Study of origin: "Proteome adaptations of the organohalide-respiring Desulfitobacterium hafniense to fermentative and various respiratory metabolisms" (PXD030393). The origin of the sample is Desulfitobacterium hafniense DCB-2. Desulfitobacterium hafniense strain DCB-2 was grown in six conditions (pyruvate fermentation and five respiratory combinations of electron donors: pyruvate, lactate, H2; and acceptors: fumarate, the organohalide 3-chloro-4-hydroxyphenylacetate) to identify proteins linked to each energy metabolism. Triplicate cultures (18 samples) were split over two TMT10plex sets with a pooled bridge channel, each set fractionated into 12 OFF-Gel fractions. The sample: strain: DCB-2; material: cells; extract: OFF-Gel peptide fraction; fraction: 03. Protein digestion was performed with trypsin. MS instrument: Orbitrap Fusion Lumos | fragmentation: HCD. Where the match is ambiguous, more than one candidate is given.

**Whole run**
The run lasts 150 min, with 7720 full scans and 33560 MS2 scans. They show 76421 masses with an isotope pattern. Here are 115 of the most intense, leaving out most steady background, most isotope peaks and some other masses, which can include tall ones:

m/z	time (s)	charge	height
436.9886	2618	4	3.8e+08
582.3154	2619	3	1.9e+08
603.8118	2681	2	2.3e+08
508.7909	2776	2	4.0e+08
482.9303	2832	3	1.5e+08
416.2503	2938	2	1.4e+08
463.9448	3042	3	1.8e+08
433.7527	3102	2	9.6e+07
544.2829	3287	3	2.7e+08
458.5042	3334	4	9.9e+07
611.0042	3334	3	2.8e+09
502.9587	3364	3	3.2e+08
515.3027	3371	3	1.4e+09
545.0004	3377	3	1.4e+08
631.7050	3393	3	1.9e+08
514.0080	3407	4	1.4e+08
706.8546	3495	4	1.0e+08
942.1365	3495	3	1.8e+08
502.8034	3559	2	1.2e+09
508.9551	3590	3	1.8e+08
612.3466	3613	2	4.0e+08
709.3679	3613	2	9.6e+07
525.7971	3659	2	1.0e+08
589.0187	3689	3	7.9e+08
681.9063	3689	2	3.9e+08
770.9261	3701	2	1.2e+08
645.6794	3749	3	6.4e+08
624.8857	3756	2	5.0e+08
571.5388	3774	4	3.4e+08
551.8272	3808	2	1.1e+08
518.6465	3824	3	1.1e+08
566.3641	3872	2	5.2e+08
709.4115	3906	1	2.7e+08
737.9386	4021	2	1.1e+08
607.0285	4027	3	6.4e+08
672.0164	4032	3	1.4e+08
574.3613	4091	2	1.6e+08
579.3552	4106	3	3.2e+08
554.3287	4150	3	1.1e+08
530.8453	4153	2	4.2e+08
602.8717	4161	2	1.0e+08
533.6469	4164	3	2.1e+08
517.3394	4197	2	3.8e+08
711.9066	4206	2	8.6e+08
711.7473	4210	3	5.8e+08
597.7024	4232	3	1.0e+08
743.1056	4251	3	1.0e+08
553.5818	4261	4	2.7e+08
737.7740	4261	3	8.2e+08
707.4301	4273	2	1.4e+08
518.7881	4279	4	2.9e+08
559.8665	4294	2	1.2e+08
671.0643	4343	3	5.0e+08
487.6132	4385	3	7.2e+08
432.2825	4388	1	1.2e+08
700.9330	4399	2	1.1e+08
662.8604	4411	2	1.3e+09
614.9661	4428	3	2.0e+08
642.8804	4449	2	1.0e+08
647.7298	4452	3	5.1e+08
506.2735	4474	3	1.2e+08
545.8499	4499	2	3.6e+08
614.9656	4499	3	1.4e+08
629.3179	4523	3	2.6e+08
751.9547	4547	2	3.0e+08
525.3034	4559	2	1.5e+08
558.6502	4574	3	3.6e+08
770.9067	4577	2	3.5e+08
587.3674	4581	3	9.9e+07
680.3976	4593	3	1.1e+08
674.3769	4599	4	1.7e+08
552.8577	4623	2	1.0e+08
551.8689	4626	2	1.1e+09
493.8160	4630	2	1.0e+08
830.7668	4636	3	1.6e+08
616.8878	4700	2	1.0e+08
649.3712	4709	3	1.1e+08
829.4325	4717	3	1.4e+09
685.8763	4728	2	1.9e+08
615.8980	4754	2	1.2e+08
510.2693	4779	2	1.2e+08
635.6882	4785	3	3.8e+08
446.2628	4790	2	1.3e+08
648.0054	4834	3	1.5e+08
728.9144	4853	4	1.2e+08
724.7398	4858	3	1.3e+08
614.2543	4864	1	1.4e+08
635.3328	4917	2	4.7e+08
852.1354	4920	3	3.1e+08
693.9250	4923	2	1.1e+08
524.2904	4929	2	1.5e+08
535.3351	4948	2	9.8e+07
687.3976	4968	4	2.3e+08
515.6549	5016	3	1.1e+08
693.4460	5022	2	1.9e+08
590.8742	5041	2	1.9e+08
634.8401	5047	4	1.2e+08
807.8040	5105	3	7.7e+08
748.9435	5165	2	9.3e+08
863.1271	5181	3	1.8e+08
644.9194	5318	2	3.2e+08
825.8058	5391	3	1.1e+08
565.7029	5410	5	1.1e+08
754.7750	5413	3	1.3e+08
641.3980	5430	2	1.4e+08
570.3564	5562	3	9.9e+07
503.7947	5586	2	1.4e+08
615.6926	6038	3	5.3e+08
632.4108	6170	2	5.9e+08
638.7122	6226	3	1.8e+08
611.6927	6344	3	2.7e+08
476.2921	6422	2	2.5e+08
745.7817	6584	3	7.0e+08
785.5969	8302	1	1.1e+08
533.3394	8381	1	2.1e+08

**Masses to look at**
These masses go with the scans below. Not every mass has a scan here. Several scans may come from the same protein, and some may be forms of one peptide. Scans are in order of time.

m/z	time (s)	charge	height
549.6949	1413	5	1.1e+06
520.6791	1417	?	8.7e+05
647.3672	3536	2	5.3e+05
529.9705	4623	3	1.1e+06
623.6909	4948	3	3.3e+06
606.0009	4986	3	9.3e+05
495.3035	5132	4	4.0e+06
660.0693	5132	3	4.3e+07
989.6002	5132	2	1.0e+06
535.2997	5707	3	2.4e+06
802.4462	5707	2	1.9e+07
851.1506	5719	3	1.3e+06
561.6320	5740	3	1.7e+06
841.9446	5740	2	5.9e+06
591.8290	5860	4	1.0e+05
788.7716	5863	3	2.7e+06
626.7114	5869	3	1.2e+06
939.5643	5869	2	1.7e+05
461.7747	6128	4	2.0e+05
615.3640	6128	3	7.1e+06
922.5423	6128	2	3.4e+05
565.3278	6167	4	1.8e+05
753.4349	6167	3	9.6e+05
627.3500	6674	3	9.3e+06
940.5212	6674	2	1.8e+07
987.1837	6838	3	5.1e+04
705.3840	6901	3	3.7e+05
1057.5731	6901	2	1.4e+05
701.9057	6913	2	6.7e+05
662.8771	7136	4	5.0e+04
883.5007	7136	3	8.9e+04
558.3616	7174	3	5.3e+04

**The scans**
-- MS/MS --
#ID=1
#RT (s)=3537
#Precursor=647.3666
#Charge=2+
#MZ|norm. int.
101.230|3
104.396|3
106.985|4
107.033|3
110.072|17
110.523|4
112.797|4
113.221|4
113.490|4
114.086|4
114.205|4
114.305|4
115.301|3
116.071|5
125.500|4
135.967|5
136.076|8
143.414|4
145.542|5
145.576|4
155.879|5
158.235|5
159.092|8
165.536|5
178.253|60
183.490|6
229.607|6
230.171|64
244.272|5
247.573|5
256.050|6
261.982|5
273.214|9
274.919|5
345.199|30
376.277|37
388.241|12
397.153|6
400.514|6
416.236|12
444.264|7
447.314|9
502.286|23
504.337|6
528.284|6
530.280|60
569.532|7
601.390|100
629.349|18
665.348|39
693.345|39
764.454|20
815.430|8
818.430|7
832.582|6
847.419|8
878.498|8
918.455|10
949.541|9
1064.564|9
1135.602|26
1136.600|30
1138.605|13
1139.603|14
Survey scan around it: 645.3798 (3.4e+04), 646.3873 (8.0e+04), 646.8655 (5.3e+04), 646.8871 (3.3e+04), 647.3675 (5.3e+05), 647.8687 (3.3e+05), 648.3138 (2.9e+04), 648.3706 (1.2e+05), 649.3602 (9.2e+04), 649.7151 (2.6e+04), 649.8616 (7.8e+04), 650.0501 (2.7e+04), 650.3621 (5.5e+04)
Peak labels: 376.28: y1 +K(+229.16); 447.31: y2 +A; 504.34: y3 +G; 601.39: y4 +P; 764.45: y5 +Y; 878.50: y6 +N; 949.54: y7 +A; 345.20: b1 +(+229.16)-D; 416.24: b2 +A; 530.28: b3 +N; 693.35: b4 +Y; 847.42: b6 +PG; 918.46: b7 +A; 388.24: a2; 502.29: a3; 665.35: a4; 136.08: immonium Y; 230.17: intact tag
Candidates, best first:
- (+229.16)-DANYPGAK(+229.16) (confidence 0.99)

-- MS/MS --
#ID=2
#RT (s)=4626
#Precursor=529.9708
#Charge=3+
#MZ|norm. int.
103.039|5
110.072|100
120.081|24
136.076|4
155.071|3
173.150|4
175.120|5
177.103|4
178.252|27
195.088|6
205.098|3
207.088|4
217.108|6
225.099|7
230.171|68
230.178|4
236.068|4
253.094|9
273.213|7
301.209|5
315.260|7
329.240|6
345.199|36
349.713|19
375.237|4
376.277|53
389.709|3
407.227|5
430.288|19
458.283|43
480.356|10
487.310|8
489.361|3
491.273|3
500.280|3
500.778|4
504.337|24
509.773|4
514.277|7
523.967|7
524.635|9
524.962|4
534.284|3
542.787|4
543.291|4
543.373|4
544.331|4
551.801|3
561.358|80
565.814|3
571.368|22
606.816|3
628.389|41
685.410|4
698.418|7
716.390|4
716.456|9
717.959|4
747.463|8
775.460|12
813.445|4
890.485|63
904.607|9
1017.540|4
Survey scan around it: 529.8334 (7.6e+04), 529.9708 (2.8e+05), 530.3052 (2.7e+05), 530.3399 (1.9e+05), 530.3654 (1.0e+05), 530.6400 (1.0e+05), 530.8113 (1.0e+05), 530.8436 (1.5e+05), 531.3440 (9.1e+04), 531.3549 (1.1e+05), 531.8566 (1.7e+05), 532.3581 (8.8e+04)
Peak labels: 376.28: y1 +K(+229.16); 504.34: y2 +Q; 561.36: y3 +G; 698.42: y4 +H; 349.71: y4²⁺; 813.45: y5 +D; 407.23: y5²⁺; 1017.54: y7 +GF; 565.81: y8²⁺ +I; 345.20: b1 +(+229.16)-D; 458.28: b2 +I; 571.37: b3 +I; 628.39: b4 +G; 775.46: b5 +F; 890.49: b6 +D; 514.28: b7²⁺ +H; 542.79: b8²⁺ +G; 606.82: b9²⁺ +Q; 487.31: y2-NH3; 544.33: y3-NH3; 430.29: a2; 543.37: a3; 747.46: a5; 523.97: precursor-H2O³⁺; 177.10: int GF-CO; 195.09: int HG; 205.10: int GF; 225.10: int DH-CO; 253.09: int DH; 110.07: immonium H; 120.08: immonium F; 230.17: intact tag; 543.29: b8²⁺ iso1
Candidates, best first:
- (+229.16)-DIIGFDHGQK(+229.16) (confidence 0.99)

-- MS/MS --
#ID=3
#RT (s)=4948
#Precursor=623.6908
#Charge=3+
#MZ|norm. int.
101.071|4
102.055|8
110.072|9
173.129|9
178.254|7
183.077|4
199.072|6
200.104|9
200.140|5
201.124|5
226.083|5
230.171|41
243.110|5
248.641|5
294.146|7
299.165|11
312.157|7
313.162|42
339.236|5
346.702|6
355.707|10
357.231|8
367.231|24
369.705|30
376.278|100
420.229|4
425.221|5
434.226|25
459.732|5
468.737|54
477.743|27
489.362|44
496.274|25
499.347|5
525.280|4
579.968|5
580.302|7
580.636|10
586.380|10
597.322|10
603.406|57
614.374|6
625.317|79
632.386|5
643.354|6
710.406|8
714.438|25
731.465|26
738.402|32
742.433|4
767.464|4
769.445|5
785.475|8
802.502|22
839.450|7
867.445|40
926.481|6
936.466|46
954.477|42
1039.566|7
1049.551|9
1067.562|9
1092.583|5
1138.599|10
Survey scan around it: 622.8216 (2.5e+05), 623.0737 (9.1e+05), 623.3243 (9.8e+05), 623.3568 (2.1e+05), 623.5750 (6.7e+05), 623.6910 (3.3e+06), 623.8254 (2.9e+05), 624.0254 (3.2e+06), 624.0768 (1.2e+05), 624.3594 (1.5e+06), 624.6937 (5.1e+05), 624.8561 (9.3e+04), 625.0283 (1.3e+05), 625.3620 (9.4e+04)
Peak labels: 376.28: y1 +K(+229.16); 489.36: y2 +I; 603.41: y3 +N; 731.47: y4 +Q; 802.50: y5 +A; 367.23: b1 +(+229.16)-H; 496.27: b2 +E; 248.64: b2²⁺; 625.32: b3 +E; 313.16: b3²⁺; 738.40: b4 +L; 369.71: b4²⁺; 867.45: b5 +E; 434.23: b5²⁺; 954.48: b6 +S; 477.74: b6²⁺; 1067.56: b7 +L; 1138.60: b8 +A; 586.38: y3-NH3; 714.44: y4-NH3; 785.48: y5-NH3; 425.22: b5-H2O²⁺; 936.47: b6-H2O; 468.74: b6-H2O²⁺; 1049.55: b7-H2O; 525.28: b7-H2O²⁺; 339.24: a1; 597.32: a3; 710.41: a4; 839.45: a5; 926.48: a6; 1039.57: a7; 173.13: int SL-CO; 200.10: int AQ; 201.12: int SL; 243.11: int QN; 101.07: immonium Q; 102.06: immonium E; 110.07: immonium H; 230.17: intact tag
Candidates, best first:
- (+229.16)-HEELESLAQNIK(+229.16) (confidence 0.99)

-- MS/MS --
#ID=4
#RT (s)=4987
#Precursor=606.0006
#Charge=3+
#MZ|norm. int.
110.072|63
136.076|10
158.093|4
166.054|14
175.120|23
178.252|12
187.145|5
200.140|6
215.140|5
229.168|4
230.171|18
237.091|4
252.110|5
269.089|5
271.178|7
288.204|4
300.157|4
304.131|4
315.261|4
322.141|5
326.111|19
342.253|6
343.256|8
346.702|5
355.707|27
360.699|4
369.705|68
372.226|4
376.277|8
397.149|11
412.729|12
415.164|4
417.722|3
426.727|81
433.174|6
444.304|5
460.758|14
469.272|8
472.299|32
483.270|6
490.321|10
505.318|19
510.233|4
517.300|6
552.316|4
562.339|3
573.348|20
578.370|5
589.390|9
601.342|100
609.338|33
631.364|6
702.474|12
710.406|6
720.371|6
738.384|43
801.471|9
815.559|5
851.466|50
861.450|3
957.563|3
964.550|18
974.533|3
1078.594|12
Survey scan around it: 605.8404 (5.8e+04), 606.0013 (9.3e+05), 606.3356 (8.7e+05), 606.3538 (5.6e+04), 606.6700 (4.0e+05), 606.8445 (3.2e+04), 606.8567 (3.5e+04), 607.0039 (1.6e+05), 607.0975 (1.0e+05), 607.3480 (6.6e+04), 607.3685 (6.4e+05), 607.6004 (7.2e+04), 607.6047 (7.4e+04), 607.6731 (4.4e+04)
Peak labels: 175.12: y1 +R; 288.20: y2 +I; 552.32: y4 +YT; 609.34: y5 +G; 851.47: y7 +IE; 964.55: y8 +I; 343.26: b1 +(+229.16)-L; 472.30: b2 +E; 601.34: b3 +E; 369.71: b4²⁺ +H; 426.73: b5²⁺ +N; 483.27: b6²⁺ +I; 158.09: y1-NH3; 271.18: y2-NH3; 372.23: y3-NH3; 720.37: y6-H2O; 360.70: b4-H2O²⁺; 417.72: b5-H2O²⁺; 315.26: a1; 444.30: a2; 573.35: a3; 187.15: int TI-CO; 215.14: int TI; 252.11: int HN; 300.16: int IEG; 304.13: int GYT-H2O; 322.14: int GYT; 110.07: immonium H; 136.08: immonium Y; 230.17: intact tag
Candidates, best first:
- (+229.16)-LEEHNIIEGYTIR (confidence 0.99)

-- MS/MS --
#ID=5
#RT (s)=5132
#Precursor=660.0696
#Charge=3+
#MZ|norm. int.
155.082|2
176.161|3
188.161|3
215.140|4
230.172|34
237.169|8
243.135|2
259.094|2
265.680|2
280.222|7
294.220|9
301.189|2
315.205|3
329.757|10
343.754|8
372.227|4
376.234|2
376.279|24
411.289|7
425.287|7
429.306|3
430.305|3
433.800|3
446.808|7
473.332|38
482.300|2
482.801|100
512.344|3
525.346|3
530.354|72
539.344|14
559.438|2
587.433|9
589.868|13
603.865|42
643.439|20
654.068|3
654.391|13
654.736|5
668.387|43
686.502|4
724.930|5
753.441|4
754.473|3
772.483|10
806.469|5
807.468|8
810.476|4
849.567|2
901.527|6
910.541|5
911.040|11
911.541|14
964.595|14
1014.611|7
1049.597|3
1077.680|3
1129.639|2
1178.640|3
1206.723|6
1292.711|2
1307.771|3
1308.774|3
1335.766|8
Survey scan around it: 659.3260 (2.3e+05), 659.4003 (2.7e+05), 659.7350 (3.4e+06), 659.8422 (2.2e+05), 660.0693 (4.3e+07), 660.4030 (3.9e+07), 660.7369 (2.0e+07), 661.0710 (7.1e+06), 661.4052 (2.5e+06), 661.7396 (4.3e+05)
Peak labels: 376.28: y1 +K(+229.16); 473.33: y2 +P; 237.17: y2²⁺; 530.35: y3 +G; 265.68: y3²⁺; 643.44: y4 +I; 772.48: y5 +E; 901.53: y6 +E; 1014.61: y7 +L; 1129.64: y8 +D; 1292.71: y9 +Y; 587.43: b1 +(+229.16)-K(+229.16); 294.22: b1²⁺; 686.50: b2 +V; 343.75: b2²⁺; 849.57: b3 +Y; 425.29: b3²⁺; 964.60: b4 +D; 482.80: b4²⁺; 1077.68: b5 +L; 539.34: b5²⁺; 1206.72: b6 +E; 603.87: b6²⁺; 1335.77: b7 +E; 668.39: b7²⁺; 724.93: b8²⁺ +I; 753.44: b9²⁺ +G; 512.34: y3-H2O; 754.47: y5-H2O; 559.44: a1; 1307.77: a7; 654.07: precursor-H2O³⁺; 654.39: precursor-NH3³⁺; 155.08: int GP; 215.14: int LE-CO; 243.14: int LE; 259.09: int EE; 230.17: intact tag; 1308.77: a7 iso1
Candidates, best first:
- (+229.16)-K(+229.16)VYDLEEIGPK(+229.16) (confidence 0.99)

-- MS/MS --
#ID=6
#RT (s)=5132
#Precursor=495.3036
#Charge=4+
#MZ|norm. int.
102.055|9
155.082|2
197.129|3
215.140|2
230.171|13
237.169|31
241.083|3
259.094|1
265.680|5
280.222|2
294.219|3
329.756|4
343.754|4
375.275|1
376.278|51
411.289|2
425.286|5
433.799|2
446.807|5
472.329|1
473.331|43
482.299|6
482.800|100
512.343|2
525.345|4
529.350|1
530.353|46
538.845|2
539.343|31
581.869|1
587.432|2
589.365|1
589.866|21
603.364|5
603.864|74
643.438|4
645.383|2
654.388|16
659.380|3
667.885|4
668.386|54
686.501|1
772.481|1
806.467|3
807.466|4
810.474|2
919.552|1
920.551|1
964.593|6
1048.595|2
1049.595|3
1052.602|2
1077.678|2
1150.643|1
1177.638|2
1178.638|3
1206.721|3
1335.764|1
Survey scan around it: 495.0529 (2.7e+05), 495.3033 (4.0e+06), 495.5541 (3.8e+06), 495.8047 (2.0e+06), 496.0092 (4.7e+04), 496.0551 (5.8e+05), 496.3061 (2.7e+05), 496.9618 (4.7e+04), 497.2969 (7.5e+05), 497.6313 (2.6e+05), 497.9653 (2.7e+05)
The same neutral mass as scan 5, in a different charge state and at about the same time. Shared peaks include scan 5's b7²⁺, y1, y2, y2²⁺, y3, y3²⁺, y4 and y5.
Peak labels: 376.28: y1 +K(+229.16); 473.33: y2 +P; 237.17: y2²⁺; 530.35: y3 +G; 265.68: y3²⁺; 643.44: y4 +I; 772.48: y5 +E; 587.43: b1 +(+229.16)-K(+229.16); 294.22: b1²⁺; 686.50: b2 +V; 343.75: b2²⁺; 425.29: b3²⁺ +Y; 964.59: b4 +D; 482.80: b4²⁺; 1077.68: b5 +L; 539.34: b5²⁺; 1206.72: b6 +E; 603.86: b6²⁺; 1335.76: b7 +E; 668.39: b7²⁺; 512.34: y3-H2O; 659.38: b7-H2O²⁺; 155.08: int GP; 241.08: int EE-H2O; 259.09: int EE; 102.06: immonium E; 230.17: intact tag
Candidates, best first:
- (+229.16)-K(+229.16)VYDLEEIGPK(+229.16) (confidence 0.99)

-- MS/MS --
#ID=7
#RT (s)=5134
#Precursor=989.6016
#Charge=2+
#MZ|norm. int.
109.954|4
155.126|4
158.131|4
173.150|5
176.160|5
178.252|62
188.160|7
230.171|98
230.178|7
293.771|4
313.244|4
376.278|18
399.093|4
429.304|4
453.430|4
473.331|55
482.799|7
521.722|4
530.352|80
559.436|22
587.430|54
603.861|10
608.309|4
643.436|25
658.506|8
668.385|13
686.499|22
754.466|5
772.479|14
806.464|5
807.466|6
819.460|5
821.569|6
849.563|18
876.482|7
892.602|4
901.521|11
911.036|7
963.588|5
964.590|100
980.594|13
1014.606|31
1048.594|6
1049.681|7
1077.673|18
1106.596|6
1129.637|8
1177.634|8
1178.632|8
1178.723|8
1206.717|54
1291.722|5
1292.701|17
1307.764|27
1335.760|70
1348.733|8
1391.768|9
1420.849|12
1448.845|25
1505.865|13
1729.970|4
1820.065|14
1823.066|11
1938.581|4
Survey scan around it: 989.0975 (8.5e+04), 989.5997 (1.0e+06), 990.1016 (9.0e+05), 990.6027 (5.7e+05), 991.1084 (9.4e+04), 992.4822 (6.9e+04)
Same neutral mass as scan 5, at another charge and at about the same time. The peaks in common include scan 5's y2, y3, y4, y5, y6, y7, y8 and y9.
Peak labels: 376.28: y1 +K(+229.16); 473.33: y2 +P; 530.35: y3 +G; 643.44: y4 +I; 772.48: y5 +E; 901.52: y6 +E; 1014.61: y7 +L; 1129.64: y8 +D; 1292.70: y9 +Y; 1391.77: y10 +V; 587.43: b1 +(+229.16)-K(+229.16); 686.50: b2 +V; 849.56: b3 +Y; 964.59: b4 +D; 1077.67: b5 +L; 1206.72: b6 +E; 603.86: b6²⁺; 1335.76: b7 +E; 668.39: b7²⁺; 1448.85: b8 +I; 1505.87: b9 +G; 754.47: y5-H2O; 559.44: a1; 658.51: a2; 821.57: a3; 1049.68: a5; 1178.72: a6; 1307.76: a7; 1420.85: a8; 980.59: precursor-H2O²⁺; 230.17: intact tag
Candidates, best first:
- (+229.16)-K(+229.16)VYDLEEIGPK(+229.16) (confidence 0.99)

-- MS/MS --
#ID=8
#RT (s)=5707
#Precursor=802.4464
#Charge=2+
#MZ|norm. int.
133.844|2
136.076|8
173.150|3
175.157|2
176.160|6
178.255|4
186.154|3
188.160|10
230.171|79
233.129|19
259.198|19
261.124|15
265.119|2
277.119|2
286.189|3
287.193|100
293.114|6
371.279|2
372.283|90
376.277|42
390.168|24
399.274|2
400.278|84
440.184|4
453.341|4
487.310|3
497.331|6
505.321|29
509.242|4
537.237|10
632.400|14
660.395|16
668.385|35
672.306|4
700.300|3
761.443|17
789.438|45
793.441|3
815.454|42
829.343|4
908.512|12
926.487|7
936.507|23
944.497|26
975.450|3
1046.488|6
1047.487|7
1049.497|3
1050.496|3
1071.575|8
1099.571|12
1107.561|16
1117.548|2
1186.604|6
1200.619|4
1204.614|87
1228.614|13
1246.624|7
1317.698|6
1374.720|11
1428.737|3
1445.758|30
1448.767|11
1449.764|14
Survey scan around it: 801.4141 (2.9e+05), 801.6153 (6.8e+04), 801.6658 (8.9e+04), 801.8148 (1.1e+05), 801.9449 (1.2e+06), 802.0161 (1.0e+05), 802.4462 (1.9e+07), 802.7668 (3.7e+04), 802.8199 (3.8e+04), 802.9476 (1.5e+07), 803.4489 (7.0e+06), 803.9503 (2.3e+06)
Peak labels: 376.28: y1 +K(+229.16); 505.32: y2 +E; 668.39: y3 +Y; 815.45: y4 +F; 944.50: y5 +E; 1107.56: y6 +Y; 1204.61: y7 +P; 1317.70: y8 +L; 287.19: b1 +(+229.16)-G; 400.28: b2 +L; 497.33: b3 +P; 660.40: b4 +Y; 789.44: b5 +E; 936.51: b6 +F; 1099.57: b7 +Y; 1228.61: b8 +E; 487.31: y2-H2O; 926.49: y5-H2O; 1186.60: y7-H2O; 259.20: a1; 372.28: a2; 632.40: a4; 761.44: a5; 908.51: a6; 1071.58: a7; 1200.62: a8; 793.44: precursor-H2O²⁺; 233.13: int PY-CO; 261.12: int PY; 265.12: int YE-CO; 277.12: int EF; 293.11: int YE; 390.17: int PYE; 440.18: int YEF; 537.24: int PYEF; 700.30: int PYEFY; 829.34: int PYEFYE; 136.08: immonium Y; 230.17: intact tag
Candidates, best first:
- (+229.16)-GLPYEFYEK(+229.16) (confidence 0.99)

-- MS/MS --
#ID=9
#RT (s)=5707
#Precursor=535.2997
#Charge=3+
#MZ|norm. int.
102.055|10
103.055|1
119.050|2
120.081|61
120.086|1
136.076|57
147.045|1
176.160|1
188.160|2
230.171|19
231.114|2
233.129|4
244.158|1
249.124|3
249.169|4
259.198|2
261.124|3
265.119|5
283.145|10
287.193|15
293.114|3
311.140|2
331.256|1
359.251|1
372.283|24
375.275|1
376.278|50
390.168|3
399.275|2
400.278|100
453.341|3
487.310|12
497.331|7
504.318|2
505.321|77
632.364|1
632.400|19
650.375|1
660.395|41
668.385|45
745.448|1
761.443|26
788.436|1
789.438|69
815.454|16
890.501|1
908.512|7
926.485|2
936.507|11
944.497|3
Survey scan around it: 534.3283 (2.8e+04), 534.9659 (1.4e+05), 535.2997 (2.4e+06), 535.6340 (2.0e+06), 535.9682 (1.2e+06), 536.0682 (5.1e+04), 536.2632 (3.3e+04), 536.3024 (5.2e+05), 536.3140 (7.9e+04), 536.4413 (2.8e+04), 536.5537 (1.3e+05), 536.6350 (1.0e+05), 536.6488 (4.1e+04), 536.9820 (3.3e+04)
Same neutral mass as scan 8, in a different charge state and at about the same time. Recurring here: scan 8's b4, b5, b6, y1, y2, y3, y4 and y5.
Peak labels: 376.28: y1 +K(+229.16); 505.32: y2 +E; 668.39: y3 +Y; 815.45: y4 +F; 944.50: y5 +E; 287.19: b1 +(+229.16)-G; 400.28: b2 +L; 497.33: b3 +P; 660.40: b4 +Y; 789.44: b5 +E; 936.51: b6 +F; 359.25: y1-NH3; 487.31: y2-H2O; 244.16: y2-H2O²⁺; 650.38: y3-H2O; 926.49: y5-H2O; 259.20: a1; 372.28: a2; 632.40: a4; 761.44: a5; 908.51: a6; 233.13: int PY-CO; 261.12: int PY; 265.12: int YE-CO; 283.15: int FY-CO; 293.11: int YE; 311.14: int FY; 390.17: int PYE; 102.06: immonium E; 120.08: immonium F; 136.08: immonium Y; 230.17: intact tag
Candidates, best first:
- (+229.16)-GLPYEFYEK(+229.16) (confidence 0.99)

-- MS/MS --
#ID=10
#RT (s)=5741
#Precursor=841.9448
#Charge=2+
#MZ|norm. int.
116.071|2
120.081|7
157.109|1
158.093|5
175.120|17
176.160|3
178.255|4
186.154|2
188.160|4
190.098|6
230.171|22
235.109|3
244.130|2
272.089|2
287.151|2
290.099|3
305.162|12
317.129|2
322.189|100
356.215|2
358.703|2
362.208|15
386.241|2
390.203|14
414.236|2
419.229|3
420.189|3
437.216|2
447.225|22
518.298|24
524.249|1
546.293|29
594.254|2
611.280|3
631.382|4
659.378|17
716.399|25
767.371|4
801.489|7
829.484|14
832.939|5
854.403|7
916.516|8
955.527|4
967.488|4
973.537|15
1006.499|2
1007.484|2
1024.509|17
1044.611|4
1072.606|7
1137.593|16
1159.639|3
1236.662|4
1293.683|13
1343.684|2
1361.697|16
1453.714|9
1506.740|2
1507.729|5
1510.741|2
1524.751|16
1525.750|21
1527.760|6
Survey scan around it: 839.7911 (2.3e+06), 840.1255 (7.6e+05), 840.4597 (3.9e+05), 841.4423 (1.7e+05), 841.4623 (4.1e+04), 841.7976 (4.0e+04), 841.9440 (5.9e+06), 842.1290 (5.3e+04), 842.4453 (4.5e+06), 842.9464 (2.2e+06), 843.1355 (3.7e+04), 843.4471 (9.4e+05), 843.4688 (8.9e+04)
Peak labels: 175.12: y1 +R; 322.19: y2 +F; 437.22: y3 +D; 524.25: y4 +S; 611.28: y5 +S; 767.37: y7 +GV; 854.40: y8 +S; 967.49: y9 +L; 1024.51: y10 +G; 1137.59: y11 +L; 1236.66: y12 +V; 1293.68: y13 +G; 390.20: b1 +(+229.16)-C(+57.02); 447.23: b2 +G; 546.29: b3 +V; 659.38: b4 +L; 716.40: b5 +G; 829.48: b6 +L; 916.52: b7 +S; 973.54: b8 +G; 1072.61: b9 +V; 1159.64: b10 +S; 1361.70: b12 +SD; 157.11: y1-H2O; 158.09: y1-NH3; 305.16: y2-NH3; 420.19: y3-NH3; 594.25: y5-NH3; 1006.50: y10-H2O; 1007.48: y10-NH3; 955.53: b8-H2O; 1343.68: b12-H2O; 362.21: a1; 419.23: a2; 518.30: a3; 631.38: a4; 801.49: a6; 1044.61: a9; 832.94: precursor-H2O²⁺; 244.13: int SGV; 272.09: int SSD-H2O; 290.10: int SSD; 120.08: immonium F; 230.17: intact tag
Candidates, best first:
- (+229.16)-C(+57.02)GVLGLSGVSSDFR (confidence 0.99)

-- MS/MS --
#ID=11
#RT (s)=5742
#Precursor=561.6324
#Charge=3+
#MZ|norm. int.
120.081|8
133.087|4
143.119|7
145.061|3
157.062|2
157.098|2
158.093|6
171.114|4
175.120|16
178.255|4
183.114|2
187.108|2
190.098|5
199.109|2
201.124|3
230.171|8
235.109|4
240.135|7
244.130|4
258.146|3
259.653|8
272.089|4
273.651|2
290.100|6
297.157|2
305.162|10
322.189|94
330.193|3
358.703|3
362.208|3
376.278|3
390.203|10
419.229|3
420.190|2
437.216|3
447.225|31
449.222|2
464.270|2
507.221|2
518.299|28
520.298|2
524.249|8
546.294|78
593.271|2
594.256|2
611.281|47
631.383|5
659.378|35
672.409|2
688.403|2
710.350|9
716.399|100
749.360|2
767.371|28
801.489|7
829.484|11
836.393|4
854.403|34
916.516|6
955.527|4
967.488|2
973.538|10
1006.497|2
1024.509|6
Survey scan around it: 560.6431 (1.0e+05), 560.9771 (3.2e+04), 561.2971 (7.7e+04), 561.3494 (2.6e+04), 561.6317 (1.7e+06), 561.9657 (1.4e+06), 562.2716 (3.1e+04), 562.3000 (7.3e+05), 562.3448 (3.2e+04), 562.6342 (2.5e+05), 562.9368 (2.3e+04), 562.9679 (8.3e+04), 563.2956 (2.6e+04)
The same neutral mass as scan 10, in a different charge state and at about the same time. Shared peaks include scan 10's y2, y3, y4, y5, y7, y8, y9 and y10.
Peak labels: 175.12: y1 +R; 322.19: y2 +F; 437.22: y3 +D; 524.25: y4 +S; 611.28: y5 +S; 710.35: y6 +V; 767.37: y7 +G; 854.40: y8 +S; 967.49: y9 +L; 1024.51: y10 +G; 390.20: b1 +(+229.16)-C(+57.02); 447.23: b2 +G; 546.29: b3 +V; 659.38: b4 +L; 716.40: b5 +G; 829.48: b6 +L; 916.52: b7 +S; 973.54: b8 +G; 158.09: y1-NH3; 305.16: y2-NH3; 420.19: y3-NH3; 507.22: y4-NH3; 593.27: y5-H2O; 594.26: y5-NH3; 749.36: y7-H2O; 836.39: y8-H2O; 1006.50: y10-H2O; 955.53: b8-H2O; 362.21: a1; 419.23: a2; 518.30: a3; 631.38: a4; 688.40: a5; 801.49: a6; 143.12: int LG-CO; 145.06: int SG; 157.10: int GV; 171.11: int LG; 183.11: int LS-H2O; 187.11: int VS; 201.12: int LS; 240.14: int GLS-H2O; 244.13: int SGV; 258.15: int GLS; 272.09: int SSD-H2O; 290.10: int SSD; 120.08: immonium F; 230.17: intact tag
Candidates, best first:
- (+229.16)-C(+57.02)GVLGLSGVSSDFR (confidence 0.99)

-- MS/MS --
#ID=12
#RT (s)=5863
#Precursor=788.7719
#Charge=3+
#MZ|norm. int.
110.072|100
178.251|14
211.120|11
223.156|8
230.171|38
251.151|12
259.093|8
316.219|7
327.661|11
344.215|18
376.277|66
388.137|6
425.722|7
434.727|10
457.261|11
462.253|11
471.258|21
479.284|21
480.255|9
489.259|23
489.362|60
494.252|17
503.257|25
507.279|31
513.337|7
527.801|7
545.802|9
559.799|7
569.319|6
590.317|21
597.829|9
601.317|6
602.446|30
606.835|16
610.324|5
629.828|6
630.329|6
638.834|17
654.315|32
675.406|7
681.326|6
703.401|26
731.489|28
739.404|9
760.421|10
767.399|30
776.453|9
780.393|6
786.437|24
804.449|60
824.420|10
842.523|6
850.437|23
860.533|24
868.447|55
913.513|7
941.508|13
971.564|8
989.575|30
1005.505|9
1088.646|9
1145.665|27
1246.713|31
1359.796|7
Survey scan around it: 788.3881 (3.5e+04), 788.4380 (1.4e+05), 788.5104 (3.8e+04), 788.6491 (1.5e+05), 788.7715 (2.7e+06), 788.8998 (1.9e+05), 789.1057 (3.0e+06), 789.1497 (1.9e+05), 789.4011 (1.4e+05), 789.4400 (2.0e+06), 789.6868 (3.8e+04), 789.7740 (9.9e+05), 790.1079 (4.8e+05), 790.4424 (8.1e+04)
Peak labels: 376.28: y1 +K(+229.16); 489.36: y2 +L; 602.45: y3 +I; 731.49: y4 +E; 860.53: y5 +E; 989.58: y6 +E; 1088.65: y7 +V; 1145.67: y8 +G; 1246.71: y9 +T; 1359.80: y10 +L; 344.22: b1 +(+229.16)-N; 507.28: b2 +Y; 654.32: b3 +M(+15.99); 767.40: b4 +L; 868.45: b5 +T; 1005.51: b6 +H; 503.26: b6²⁺; 559.80: b7²⁺ +L; 610.32: b8²⁺ +T; 638.83: b9²⁺ +G; 842.52: y5-H2O; 971.56: y6-H2O; 590.32: b3-CH4SO; 703.40: b4-CH4SO; 804.45: b5-CH4SO; 850.44: b5-H2O; 941.51: b6-CH4SO; 494.25: b6-H2O²⁺; 601.32: b8-H2O²⁺; 629.83: b9-H2O²⁺; 316.22: a1; 479.28: a2; 739.40: a4; 223.16: int HL-CO; 251.15: int HL; 259.09: int EE; 388.14: int EEE; 110.07: immonium H; 230.17: intact tag; 630.33: b9-H2O²⁺ iso1
Candidates, best first:
- (+229.16)-NYM(+15.99)LTHLTGVEEEILK(+229.16) (confidence 0.99)

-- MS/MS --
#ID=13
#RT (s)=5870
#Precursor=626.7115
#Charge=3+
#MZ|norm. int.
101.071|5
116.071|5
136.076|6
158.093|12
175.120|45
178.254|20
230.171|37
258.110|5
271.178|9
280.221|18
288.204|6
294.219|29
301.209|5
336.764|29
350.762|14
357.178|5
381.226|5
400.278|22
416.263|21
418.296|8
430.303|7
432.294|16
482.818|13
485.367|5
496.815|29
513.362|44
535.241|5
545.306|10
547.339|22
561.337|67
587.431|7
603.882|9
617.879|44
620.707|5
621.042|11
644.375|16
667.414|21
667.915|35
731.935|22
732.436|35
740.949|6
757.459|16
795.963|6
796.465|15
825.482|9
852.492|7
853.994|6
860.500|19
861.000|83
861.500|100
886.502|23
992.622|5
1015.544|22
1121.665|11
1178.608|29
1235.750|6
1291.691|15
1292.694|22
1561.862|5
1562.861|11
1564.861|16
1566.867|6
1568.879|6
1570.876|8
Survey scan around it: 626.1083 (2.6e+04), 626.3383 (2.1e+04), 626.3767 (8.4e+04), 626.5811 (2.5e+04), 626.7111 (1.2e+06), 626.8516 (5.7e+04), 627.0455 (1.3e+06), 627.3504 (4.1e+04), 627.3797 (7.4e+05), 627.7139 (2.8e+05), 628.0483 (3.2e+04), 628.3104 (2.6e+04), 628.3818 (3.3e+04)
Peak labels: 175.12: y1 +R; 288.20: y2 +I; 416.26: y3 +Q; 545.31: y4 +E; 644.38: y5 +V; 757.46: y6 +I; 886.50: y7 +E; 1015.54: y8 +E; 1178.61: y9 +Y; 1291.69: y10 +I; 587.43: b1 +(+229.16)-K(+229.16); 294.22: b1²⁺; 350.76: b2²⁺ +I; 432.29: b3²⁺ +Y; 992.62: b4 +E; 496.82: b4²⁺; 1121.67: b5 +E; 561.34: b5²⁺; 617.88: b6²⁺ +I; 667.41: b7²⁺ +V; 731.94: b8²⁺ +E; 795.96: b9²⁺ +Q; 158.09: y1-NH3; 271.18: y2-NH3; 620.71: precursor-H2O³⁺; 258.11: int EQ; 357.18: int VEQ; 535.24: int IYEE; 101.07: immonium Q; 136.08: immonium Y; 230.17: intact tag; 732.44: b8²⁺ iso1; 1292.69: y10 iso1
Candidates, best first:
- (+229.16)-K(+229.16)IYEEIVEQIR (confidence 0.99)

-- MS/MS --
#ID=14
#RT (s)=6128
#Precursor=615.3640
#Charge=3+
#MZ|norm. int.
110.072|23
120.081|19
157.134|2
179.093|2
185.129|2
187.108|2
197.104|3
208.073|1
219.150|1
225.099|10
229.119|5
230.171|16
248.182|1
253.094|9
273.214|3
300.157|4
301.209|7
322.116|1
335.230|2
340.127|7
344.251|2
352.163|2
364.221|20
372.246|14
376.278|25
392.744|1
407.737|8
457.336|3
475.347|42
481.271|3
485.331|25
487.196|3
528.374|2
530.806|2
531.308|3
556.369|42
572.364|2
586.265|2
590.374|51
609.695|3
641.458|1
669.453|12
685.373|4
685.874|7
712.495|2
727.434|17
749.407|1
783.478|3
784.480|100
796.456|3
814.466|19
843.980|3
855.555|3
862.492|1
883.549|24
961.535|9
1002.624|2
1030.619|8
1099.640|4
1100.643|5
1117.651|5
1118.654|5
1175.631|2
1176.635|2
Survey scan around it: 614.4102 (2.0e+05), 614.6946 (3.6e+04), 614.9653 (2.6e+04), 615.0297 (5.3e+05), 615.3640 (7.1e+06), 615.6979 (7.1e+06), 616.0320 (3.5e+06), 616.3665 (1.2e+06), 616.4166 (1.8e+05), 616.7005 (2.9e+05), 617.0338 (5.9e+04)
Peak labels: 376.28: y1 +K(+229.16); 475.35: y2 +V; 590.37: y3 +D; 727.43: y4 +H; 364.22: y4²⁺; 814.47: y5 +S; 407.74: y5²⁺; 961.54: y6 +F; 481.27: y6²⁺; 530.81: y7²⁺ +V; 1175.63: y8 +D; 301.21: b1 +(+229.16)-A; 372.25: b2 +A; 485.33: b3 +L; 556.37: b4 +A; 669.45: b5 +L; 784.48: b6 +D; 883.55: b7 +V; 1030.62: b8 +F; 1117.65: b9 +S; 685.37: b11²⁺ +HD; 572.36: y3-H2O; 796.46: y5-H2O; 1099.64: b9-H2O; 273.21: a1; 344.25: a2; 457.34: a3; 528.37: a4; 641.46: a5; 855.56: a7; 1002.62: a8; 609.70: precursor-NH3³⁺; 157.13: int AL-CO; 185.13: int AL; 197.10: int SH-CO; 225.10: int SH; 229.12: int LD; 253.09: int HD; 300.16: int ALD; 322.12: int SHD-H2O; 340.13: int SHD; 352.16: int HDV; 487.20: int FSHD; 110.07: immonium H; 120.08: immonium F; 230.17: intact tag; 531.31: y7²⁺ iso1; 685.87: b11²⁺ iso1; 1100.64: b9-H2O iso1; 1118.65: b9 iso1; 1176.64: y8 iso1
Candidates, best first:
- (+229.16)-AALALDVFSHDVK(+229.16) (confidence 0.99)

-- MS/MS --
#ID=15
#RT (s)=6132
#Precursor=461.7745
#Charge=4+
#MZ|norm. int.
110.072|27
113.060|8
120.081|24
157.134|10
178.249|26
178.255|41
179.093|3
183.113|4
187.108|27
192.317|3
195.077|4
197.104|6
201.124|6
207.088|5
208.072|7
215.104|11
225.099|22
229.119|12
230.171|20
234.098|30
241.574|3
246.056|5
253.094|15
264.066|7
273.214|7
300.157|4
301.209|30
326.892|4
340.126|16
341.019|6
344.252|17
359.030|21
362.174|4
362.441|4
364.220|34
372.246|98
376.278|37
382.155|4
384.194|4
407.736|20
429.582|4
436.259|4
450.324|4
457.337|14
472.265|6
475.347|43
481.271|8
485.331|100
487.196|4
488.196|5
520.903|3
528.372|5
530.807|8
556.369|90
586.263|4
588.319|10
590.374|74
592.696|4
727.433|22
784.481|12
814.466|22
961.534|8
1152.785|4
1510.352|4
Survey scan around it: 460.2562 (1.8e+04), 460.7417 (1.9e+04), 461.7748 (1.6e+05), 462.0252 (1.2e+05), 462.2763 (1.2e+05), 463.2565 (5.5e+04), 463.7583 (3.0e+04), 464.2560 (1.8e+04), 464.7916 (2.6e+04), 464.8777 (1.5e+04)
The same neutral mass as scan 14, in a different charge state and at about the same time. Recurring here: scan 14's y3, y4, y4²⁺, y5, y5²⁺, y6, y6²⁺ and y7²⁺.
Peak labels: 376.28: y1 +K(+229.16); 475.35: y2 +V; 590.37: y3 +D; 727.43: y4 +H; 364.22: y4²⁺; 814.47: y5 +S; 407.74: y5²⁺; 961.53: y6 +F; 481.27: y6²⁺; 530.81: y7²⁺ +V; 588.32: y8²⁺ +D; 301.21: b1 +(+229.16)-A; 372.25: b2 +A; 485.33: b3 +L; 556.37: b4 +A; 784.48: b6 +LD; 472.27: y6-H2O²⁺; 273.21: a1; 344.25: a2; 457.34: a3; 528.37: a4; 187.11: int DV-CO; 197.10: int SH-CO; 201.12: int LD-CO; 207.09: int SH-H2O; 215.10: int DV; 225.10: int SH; 229.12: int LD; 253.09: int HD; 300.16: int ALD; 340.13: int SHD; 362.17: int DVF; 487.20: int FSHD; 110.07: immonium H; 120.08: immonium F; 230.17: intact tag
Candidates, best first:
- (+229.16)-AALALDVFSHDVK(+229.16) (confidence 0.99)

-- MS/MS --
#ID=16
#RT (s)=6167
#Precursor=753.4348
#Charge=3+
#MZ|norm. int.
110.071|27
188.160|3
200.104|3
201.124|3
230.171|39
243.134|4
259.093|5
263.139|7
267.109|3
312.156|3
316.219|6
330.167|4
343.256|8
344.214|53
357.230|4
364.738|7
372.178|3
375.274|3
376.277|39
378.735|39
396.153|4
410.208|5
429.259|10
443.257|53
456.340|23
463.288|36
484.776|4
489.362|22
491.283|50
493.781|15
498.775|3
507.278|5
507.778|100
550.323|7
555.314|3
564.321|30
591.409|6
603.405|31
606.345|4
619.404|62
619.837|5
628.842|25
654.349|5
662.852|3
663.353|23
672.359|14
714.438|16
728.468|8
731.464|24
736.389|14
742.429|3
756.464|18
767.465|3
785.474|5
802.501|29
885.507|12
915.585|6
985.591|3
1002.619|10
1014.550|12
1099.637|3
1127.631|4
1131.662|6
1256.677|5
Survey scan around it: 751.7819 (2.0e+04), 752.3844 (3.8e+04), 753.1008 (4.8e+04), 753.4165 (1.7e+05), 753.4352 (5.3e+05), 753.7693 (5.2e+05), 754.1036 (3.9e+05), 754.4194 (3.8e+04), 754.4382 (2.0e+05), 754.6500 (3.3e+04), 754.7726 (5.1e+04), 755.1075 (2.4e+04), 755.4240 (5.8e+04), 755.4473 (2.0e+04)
Against scan 3, the neutral mass is about 389.23 Da heavier. The peaks in common include scan 3's y1, y2, y3, y4 and y5. Moved by the same mass, divided by the ion's charge: scan 3's b1 to 756.46 (b4 here), b2 to 885.51 (b5 here), b2²⁺ to 443.26 (b5²⁺ here), b3 to 1014.55 (b6 here), b3²⁺ to 507.78 (b6²⁺ here).
Peak labels: 376.28: y1 +K(+229.16); 489.36: y2 +I; 603.41: y3 +N; 731.46: y4 +Q; 802.50: y5 +A; 915.59: y6 +L; 1002.62: y7 +S; 1131.66: y8 +E; 343.26: b1 +(+229.16)-L; 456.34: b2 +L; 619.40: b3 +Y; 756.46: b4 +H; 378.74: b4²⁺; 885.51: b5 +E; 443.26: b5²⁺; 1014.55: b6 +E; 507.78: b6²⁺; 1127.63: b7 +L; 564.32: b7²⁺; 1256.68: b8 +E; 628.84: b8²⁺; 672.36: b9²⁺ +S; 714.44: y4-NH3; 785.47: y5-NH3; 985.59: y7-NH3; 498.78: b6-H2O²⁺; 555.31: b7-H2O²⁺; 619.84: b8-H2O²⁺; 663.35: b9-H2O²⁺; 591.41: a3; 728.47: a4; 1099.64: a7; 200.10: int AQ; 201.12: int SL; 243.13: int EL; 259.09: int EE; 267.11: int HE; 312.16: int LES-H2O; 330.17: int LES; 372.18: int EEL; 396.15: int HEE; 110.07: immonium H; 230.17: intact tag
Candidates, best first:
- (+229.16)-LLYHEELESLAQNIK(+229.16) (confidence 0.99)

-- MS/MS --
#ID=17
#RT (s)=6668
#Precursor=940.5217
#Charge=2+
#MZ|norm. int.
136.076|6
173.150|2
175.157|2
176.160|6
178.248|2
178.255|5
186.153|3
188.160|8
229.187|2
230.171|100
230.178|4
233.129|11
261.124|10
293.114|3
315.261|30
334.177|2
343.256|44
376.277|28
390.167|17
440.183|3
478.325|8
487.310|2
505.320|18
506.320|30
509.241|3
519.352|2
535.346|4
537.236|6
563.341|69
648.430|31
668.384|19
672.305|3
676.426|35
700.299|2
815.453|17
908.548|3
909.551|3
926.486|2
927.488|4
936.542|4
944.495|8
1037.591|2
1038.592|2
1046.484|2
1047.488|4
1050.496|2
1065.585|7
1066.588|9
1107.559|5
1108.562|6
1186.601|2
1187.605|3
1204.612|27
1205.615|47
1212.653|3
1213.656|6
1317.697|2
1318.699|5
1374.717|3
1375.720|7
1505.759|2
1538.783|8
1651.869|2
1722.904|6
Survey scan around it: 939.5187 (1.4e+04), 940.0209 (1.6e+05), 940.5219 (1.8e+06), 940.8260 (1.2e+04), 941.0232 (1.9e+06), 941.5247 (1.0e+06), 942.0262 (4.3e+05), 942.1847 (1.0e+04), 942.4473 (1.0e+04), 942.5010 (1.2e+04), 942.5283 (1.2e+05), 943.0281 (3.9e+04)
Relative to scan 8, the neutral mass is about 276.15 Da heavier. The peaks in common include scan 8's y1, y2, y3, y4, y5, y6, y7 and y8. Shifted by that mass: scan 8's b1 to 563.34 (b3 here), b2 to 676.43 (b4 here), b4 to 936.54 (b6 here), b5 to 1065.59 (b7 here), b6 to 1212.65 (b8 here).
Peak labels: 376.28: y1 +K(+229.16); 505.32: y2 +E; 668.38: y3 +Y; 815.45: y4 +F; 944.50: y5 +E; 1107.56: y6 +Y; 1204.61: y7 +P; 1317.70: y8 +L; 1374.72: y9 +G; 343.26: b1 +(+229.16)-L; 506.32: b2 +Y; 563.34: b3 +G; 676.43: b4 +L; 936.54: b6 +PY; 1065.59: b7 +E; 1212.65: b8 +F; 1375.72: b9 +Y; 487.31: y2-H2O; 926.49: y5-H2O; 1186.60: y7-H2O; 315.26: a1; 478.33: a2; 535.35: a3; 648.43: a4; 908.55: a6; 1037.59: a7; 233.13: int PY-CO; 261.12: int PY; 293.11: int YE; 334.18: int YGL; 390.17: int PYE; 440.18: int YEF; 537.24: int PYEF; 700.30: int PYEFY; 136.08: immonium Y; 230.17: intact tag; 909.55: a6 iso1; 1038.59: a7 iso1; 1066.59: b7 iso1; 1108.56: y6 iso1; 1187.61: y7-H2O iso1
Candidates, best first:
- (+229.16)-LYGLPYEFYEK(+229.16) (confidence 0.99)

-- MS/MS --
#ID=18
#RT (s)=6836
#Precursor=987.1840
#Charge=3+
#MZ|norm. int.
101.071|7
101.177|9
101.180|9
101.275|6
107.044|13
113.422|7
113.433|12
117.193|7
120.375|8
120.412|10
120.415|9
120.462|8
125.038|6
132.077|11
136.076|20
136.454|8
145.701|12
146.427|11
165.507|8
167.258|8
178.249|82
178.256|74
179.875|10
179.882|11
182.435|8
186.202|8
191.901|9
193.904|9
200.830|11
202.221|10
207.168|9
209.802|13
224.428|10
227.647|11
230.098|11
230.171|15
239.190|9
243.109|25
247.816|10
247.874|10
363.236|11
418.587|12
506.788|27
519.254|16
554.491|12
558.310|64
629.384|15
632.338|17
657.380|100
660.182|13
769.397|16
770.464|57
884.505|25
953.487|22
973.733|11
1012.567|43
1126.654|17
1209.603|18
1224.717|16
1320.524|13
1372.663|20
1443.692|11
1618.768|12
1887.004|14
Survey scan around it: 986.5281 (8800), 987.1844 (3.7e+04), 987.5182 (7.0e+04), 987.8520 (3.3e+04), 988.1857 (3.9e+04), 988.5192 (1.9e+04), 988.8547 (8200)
Peak labels: 519.25: y4; 632.34: y5 +L; 769.40: y6 +H; 558.31: b3 +(+229.16)-QAE; 657.38: b4 +V; 770.46: b5 +I; 884.51: b6 +N; 1012.57: b7 +Q; 1224.72: b9 +LV; 953.49: y8-CH4SO; 1209.60: y10-CH4SO; 1372.66: y11-CH4SO; 629.38: a4; 101.07: immonium Q; 136.08: immonium Y; 230.17: intact tag
Candidates, best first:
- (+229.16)-QAEVINQLVEGLYQQM(+15.99)THLSQER (confidence 0.90)

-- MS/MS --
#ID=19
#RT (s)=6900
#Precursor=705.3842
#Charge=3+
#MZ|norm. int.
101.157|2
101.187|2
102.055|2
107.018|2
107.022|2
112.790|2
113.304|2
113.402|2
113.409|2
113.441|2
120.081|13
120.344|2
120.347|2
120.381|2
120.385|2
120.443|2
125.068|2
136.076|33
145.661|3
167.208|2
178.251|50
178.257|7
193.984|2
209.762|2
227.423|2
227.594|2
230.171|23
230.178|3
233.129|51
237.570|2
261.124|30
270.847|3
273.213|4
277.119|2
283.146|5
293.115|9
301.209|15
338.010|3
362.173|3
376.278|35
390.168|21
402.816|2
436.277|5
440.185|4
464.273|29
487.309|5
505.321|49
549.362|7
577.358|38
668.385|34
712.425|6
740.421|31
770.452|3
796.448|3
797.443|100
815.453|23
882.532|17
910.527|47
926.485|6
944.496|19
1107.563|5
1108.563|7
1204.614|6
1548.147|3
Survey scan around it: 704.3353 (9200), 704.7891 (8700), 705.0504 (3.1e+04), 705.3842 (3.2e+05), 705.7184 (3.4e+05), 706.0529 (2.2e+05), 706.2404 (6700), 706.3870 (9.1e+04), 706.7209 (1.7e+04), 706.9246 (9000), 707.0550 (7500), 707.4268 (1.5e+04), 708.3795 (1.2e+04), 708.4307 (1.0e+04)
Relative to scan 17, the neutral mass is about 234.10 Da heavier. The peaks in common include scan 17's y1, y2, y3, y4, y5, y6 and y7. Shifted by that mass: that scan's b1 to 577.36 (b3 here), b2 to 740.42 (b4 here), b3 to 797.44 (b5 here), b4 to 910.53 (b6 here).
Peak labels: 376.28: y1 +K(+229.16); 505.32: y2 +E; 668.39: y3 +Y; 815.45: y4 +F; 944.50: y5 +E; 1107.56: y6 +Y; 1204.61: y7 +P; 301.21: b1 +(+229.16)-A; 464.27: b2 +Y; 577.36: b3 +L; 740.42: b4 +Y; 797.44: b5 +G; 910.53: b6 +L; 487.31: y2-H2O; 926.49: y5-H2O; 273.21: a1; 436.28: a2; 549.36: a3; 712.43: a4; 882.53: a6; 233.13: int PY-CO; 261.12: int PY; 277.12: int EF; 293.12: int YE; 390.17: int PYE; 440.19: int YEF; 102.06: immonium E; 120.08: immonium F; 136.08: immonium Y; 230.17: intact tag
Candidates, best first:
- (+229.16)-AYLYGLPYEFYEK(+229.16) (confidence 0.99)

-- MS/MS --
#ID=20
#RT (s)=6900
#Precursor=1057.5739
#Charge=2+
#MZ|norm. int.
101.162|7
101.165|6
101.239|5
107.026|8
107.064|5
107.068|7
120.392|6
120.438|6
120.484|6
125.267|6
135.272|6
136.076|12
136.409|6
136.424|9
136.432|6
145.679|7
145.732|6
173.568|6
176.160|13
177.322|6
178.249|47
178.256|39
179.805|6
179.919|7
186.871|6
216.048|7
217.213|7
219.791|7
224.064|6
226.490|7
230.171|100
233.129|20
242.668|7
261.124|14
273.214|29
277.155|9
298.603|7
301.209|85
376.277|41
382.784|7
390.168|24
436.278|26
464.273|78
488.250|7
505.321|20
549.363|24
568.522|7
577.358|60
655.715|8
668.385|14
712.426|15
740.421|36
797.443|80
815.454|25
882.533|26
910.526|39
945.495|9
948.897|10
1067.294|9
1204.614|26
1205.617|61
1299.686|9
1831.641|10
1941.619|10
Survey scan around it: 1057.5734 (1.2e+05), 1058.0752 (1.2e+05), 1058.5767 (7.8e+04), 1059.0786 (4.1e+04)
The same neutral mass as scan 19, at another charge and at about the same time. The peaks in common include scan 19's b4, b5, b6, y1, y2, y3, y4 and y7.
Peak labels: 376.28: y1 +K(+229.16); 505.32: y2 +E; 668.39: y3 +Y; 815.45: y4 +F; 1204.61: y7 +PYE; 301.21: b1 +(+229.16)-A; 464.27: b2 +Y; 577.36: b3 +L; 740.42: b4 +Y; 797.44: b5 +G; 910.53: b6 +L; 1299.69: b9 +PYE; 273.21: a1; 436.28: a2; 549.36: a3; 712.43: a4; 882.53: a6; 233.13: int PY-CO; 261.12: int PY; 277.16: int YL; 390.17: int PYE; 136.08: immonium Y; 230.17: intact tag
Candidates, best first:
- (+229.16)-AYLYGLPYEFYEK(+229.16) (confidence 0.99)

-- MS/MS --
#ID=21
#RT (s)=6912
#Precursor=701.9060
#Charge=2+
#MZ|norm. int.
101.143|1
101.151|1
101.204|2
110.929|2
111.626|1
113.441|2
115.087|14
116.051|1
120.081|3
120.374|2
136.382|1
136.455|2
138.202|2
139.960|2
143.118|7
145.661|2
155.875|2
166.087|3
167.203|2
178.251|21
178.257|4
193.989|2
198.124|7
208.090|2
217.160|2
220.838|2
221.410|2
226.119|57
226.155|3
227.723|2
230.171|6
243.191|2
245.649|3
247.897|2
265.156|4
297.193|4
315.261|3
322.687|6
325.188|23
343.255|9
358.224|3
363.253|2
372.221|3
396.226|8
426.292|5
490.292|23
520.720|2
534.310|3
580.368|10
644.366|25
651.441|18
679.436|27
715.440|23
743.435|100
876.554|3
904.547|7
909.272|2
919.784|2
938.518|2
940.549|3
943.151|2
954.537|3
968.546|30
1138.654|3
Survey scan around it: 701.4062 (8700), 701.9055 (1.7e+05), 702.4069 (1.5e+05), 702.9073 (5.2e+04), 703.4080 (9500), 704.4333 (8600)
Peak labels: 166.09: y1 +F; 265.16: y2 +V; 343.26: b1 +(+229.16)-L; 490.29: b2 +M(+15.99); 644.37: b4 +PG; 743.44: b5 +V; 968.55: b7 +PQ; 1138.65: b9 +VA; 426.29: b2-CH4SO; 580.37: b4-CH4SO; 679.44: b5-CH4SO; 904.55: b7-CH4SO; 315.26: a1; 715.44: a5; 940.55: a7; 325.19: int VPQ; 396.23: int PQVA; 120.08: immonium F; 230.17: intact tag
Candidates, best first:
- (+229.16)-LM(+15.99)PGVPQVAVF (confidence 0.98)

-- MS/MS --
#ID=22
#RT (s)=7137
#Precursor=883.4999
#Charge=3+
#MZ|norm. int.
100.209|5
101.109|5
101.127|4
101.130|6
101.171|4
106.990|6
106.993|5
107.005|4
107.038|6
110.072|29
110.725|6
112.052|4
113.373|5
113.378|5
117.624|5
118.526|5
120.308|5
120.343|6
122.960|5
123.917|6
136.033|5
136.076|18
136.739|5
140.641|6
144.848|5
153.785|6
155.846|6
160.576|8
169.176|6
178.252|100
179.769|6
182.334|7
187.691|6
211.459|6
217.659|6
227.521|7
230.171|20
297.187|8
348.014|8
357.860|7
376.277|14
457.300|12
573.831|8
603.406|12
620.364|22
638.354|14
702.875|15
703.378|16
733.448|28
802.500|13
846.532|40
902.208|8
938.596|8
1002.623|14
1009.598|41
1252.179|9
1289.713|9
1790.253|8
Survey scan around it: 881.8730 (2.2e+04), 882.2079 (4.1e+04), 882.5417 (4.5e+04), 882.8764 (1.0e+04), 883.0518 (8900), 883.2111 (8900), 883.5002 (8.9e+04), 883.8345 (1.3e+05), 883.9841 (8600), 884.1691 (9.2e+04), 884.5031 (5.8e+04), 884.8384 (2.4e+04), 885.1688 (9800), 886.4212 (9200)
Against scan 16, this peptide measures about 390.20 Da heavier. Recurring here: that scan's y1, y3, y5 and y7. Moved by the same mass, divided by the ion's charge: that scan's b1 to 733.45 (b4 here), b2 to 846.53 (b5 here), b3 to 1009.60 (b6 here), b4²⁺ to 573.83 (b7²⁺ here), b5²⁺ to 638.35 (b8²⁺ here).
Peak labels: 376.28: y1 +K(+229.16); 603.41: y3 +NI; 802.50: y5 +AQ; 1002.62: y7 +SL; 457.30: b2 +(+229.16)-NI; 620.36: b3 +Y; 733.45: b4 +L; 846.53: b5 +L; 1009.60: b6 +Y; 573.83: b7²⁺ +H; 638.35: b8²⁺ +E; 702.88: b9²⁺ +E; 110.07: immonium H; 136.08: immonium Y; 230.17: intact tag; 703.38: b9²⁺ iso1
Candidates, best first:
- (+229.16)-NIYLLYHEELESLAQNIK(+229.16) (confidence 0.99)

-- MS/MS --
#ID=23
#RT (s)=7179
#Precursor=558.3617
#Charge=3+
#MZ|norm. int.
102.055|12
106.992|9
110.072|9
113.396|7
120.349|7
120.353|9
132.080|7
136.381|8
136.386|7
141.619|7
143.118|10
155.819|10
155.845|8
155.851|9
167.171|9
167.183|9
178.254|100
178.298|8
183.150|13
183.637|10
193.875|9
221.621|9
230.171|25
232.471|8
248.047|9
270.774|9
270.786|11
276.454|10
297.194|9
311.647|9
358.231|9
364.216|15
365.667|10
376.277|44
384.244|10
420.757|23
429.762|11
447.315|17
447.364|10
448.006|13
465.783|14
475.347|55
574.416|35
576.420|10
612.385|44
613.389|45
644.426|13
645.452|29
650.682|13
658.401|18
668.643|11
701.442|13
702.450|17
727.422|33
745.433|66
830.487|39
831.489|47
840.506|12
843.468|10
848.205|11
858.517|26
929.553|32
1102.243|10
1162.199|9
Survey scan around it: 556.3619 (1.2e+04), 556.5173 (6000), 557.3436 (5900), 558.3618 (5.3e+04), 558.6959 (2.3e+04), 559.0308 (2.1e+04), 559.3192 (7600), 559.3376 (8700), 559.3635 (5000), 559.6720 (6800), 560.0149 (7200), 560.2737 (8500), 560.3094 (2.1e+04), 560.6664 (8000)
Peak labels: 376.28: y1 +K(+229.16); 475.35: y2 +V; 574.42: y3 +V; 645.45: y4 +A; 658.40: b4; 745.43: b5 +S; 858.52: b6 +L; 929.55: b7 +A; 727.42: b5-H2O; 840.51: b6-H2O; 102.06: immonium E; 230.17: intact tag
Candidates, best first:
- (+229.16)-ESLVSLAVAVVK(+229.16) (confidence 0.99)

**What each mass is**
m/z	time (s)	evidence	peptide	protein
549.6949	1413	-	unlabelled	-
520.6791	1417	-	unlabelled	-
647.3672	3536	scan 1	(+229.16)-DANYPGAK(+229.16)	Replication-associated recombination protein A (B8FQR3)
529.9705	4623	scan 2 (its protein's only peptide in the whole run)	(+229.16)-DIIGFDHGQK(+229.16)	Histidinol-phosphatase (B8FT79) (rests on one peptide)
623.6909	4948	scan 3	(+229.16)-HEELESLAQNIK(+229.16)	Saccharopine dehydrogenase (B8FP80)
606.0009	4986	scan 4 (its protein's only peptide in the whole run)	(+229.16)-LEEHNIIEGYTIR	Transcriptional regulator, AsnC family (B8FSM9) (rests on one peptide)
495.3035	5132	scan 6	(+229.16)-K(+229.16)VYDLEEIGPK(+229.16)	Saccharopine dehydrogenase (B8FP80)
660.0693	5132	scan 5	(+229.16)-K(+229.16)VYDLEEIGPK(+229.16)	Saccharopine dehydrogenase (B8FP80)
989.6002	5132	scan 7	(+229.16)-K(+229.16)VYDLEEIGPK(+229.16)	Saccharopine dehydrogenase (B8FP80)
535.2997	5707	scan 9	(+229.16)-GLPYEFYEK(+229.16)	ackA
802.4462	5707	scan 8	(+229.16)-GLPYEFYEK(+229.16)	ackA
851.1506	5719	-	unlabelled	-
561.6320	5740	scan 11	(+229.16)-C(+57.02)GVLGLSGVSSDFR	ackA
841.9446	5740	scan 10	(+229.16)-C(+57.02)GVLGLSGVSSDFR	ackA
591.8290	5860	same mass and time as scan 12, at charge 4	(+229.16)-NYM(+15.99)LTHLTGVEEEILK(+229.16)	GntR domain protein (B8FPJ0)
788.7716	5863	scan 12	(+229.16)-NYM(+15.99)LTHLTGVEEEILK(+229.16)	GntR domain protein (B8FPJ0)
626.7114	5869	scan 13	(+229.16)-K(+229.16)IYEEIVEQIR	GntR domain protein (B8FPJ0)
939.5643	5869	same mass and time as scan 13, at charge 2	(+229.16)-K(+229.16)IYEEIVEQIR	GntR domain protein (B8FPJ0)
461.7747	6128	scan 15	(+229.16)-AALALDVFSHDVK(+229.16)	ackA
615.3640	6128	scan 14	(+229.16)-AALALDVFSHDVK(+229.16)	ackA
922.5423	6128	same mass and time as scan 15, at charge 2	(+229.16)-AALALDVFSHDVK(+229.16)	ackA
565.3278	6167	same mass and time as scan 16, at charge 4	(+229.16)-LLYHEELESLAQNIK(+229.16)	Saccharopine dehydrogenase (B8FP80)
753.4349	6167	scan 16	(+229.16)-LLYHEELESLAQNIK(+229.16)	Saccharopine dehydrogenase (B8FP80)
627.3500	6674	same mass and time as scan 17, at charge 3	(+229.16)-LYGLPYEFYEK(+229.16)	ackA
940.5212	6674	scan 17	(+229.16)-LYGLPYEFYEK(+229.16)	ackA
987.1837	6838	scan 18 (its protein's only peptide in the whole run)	(+229.16)-QAEVINQLVEGLYQQM(+15.99)THLSQER	Acid phosphatase/vanadium-dependent haloperoxidase related (B8FQ47) (rests on one peptide)
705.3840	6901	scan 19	(+229.16)-AYLYGLPYEFYEK(+229.16)	ackA
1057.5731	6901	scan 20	(+229.16)-AYLYGLPYEFYEK(+229.16)	ackA
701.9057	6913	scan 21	(+229.16)-LM(+15.99)PGVPQVAVF	ackA
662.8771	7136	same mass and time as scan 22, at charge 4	(+229.16)-NIYLLYHEELESLAQNIK(+229.16)	Saccharopine dehydrogenase (B8FP80)
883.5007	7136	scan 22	(+229.16)-NIYLLYHEELESLAQNIK(+229.16)	Saccharopine dehydrogenase (B8FP80)
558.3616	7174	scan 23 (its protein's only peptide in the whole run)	(+229.16)-ESLVSLAVAVVK(+229.16)	Uncharacterized protein (B8FZM7) (rests on one peptide)

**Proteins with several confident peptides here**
- Scans 3, 5, 6, 7, 16 and 22: 4 peptides of Saccharopine dehydrogenase (Dhaf_1555, B8FP80). These scans cover residues 213-241 of its 401 residues.
- Scans 8, 9, 10, 11, 14, 15, 17, 19, 20 and 21: 6 peptides of Acetate kinase (ackA, B8FRT2). These scans cover residues 137-147, 159-171, 272-285 and 298-310 of its 399 residues.
- Scans 12 and 13: 2 peptides of GntR domain protein (Dhaf_3404, B8FPJ0). These scans cover residues 10-20 and 217-232 of its 245 residues.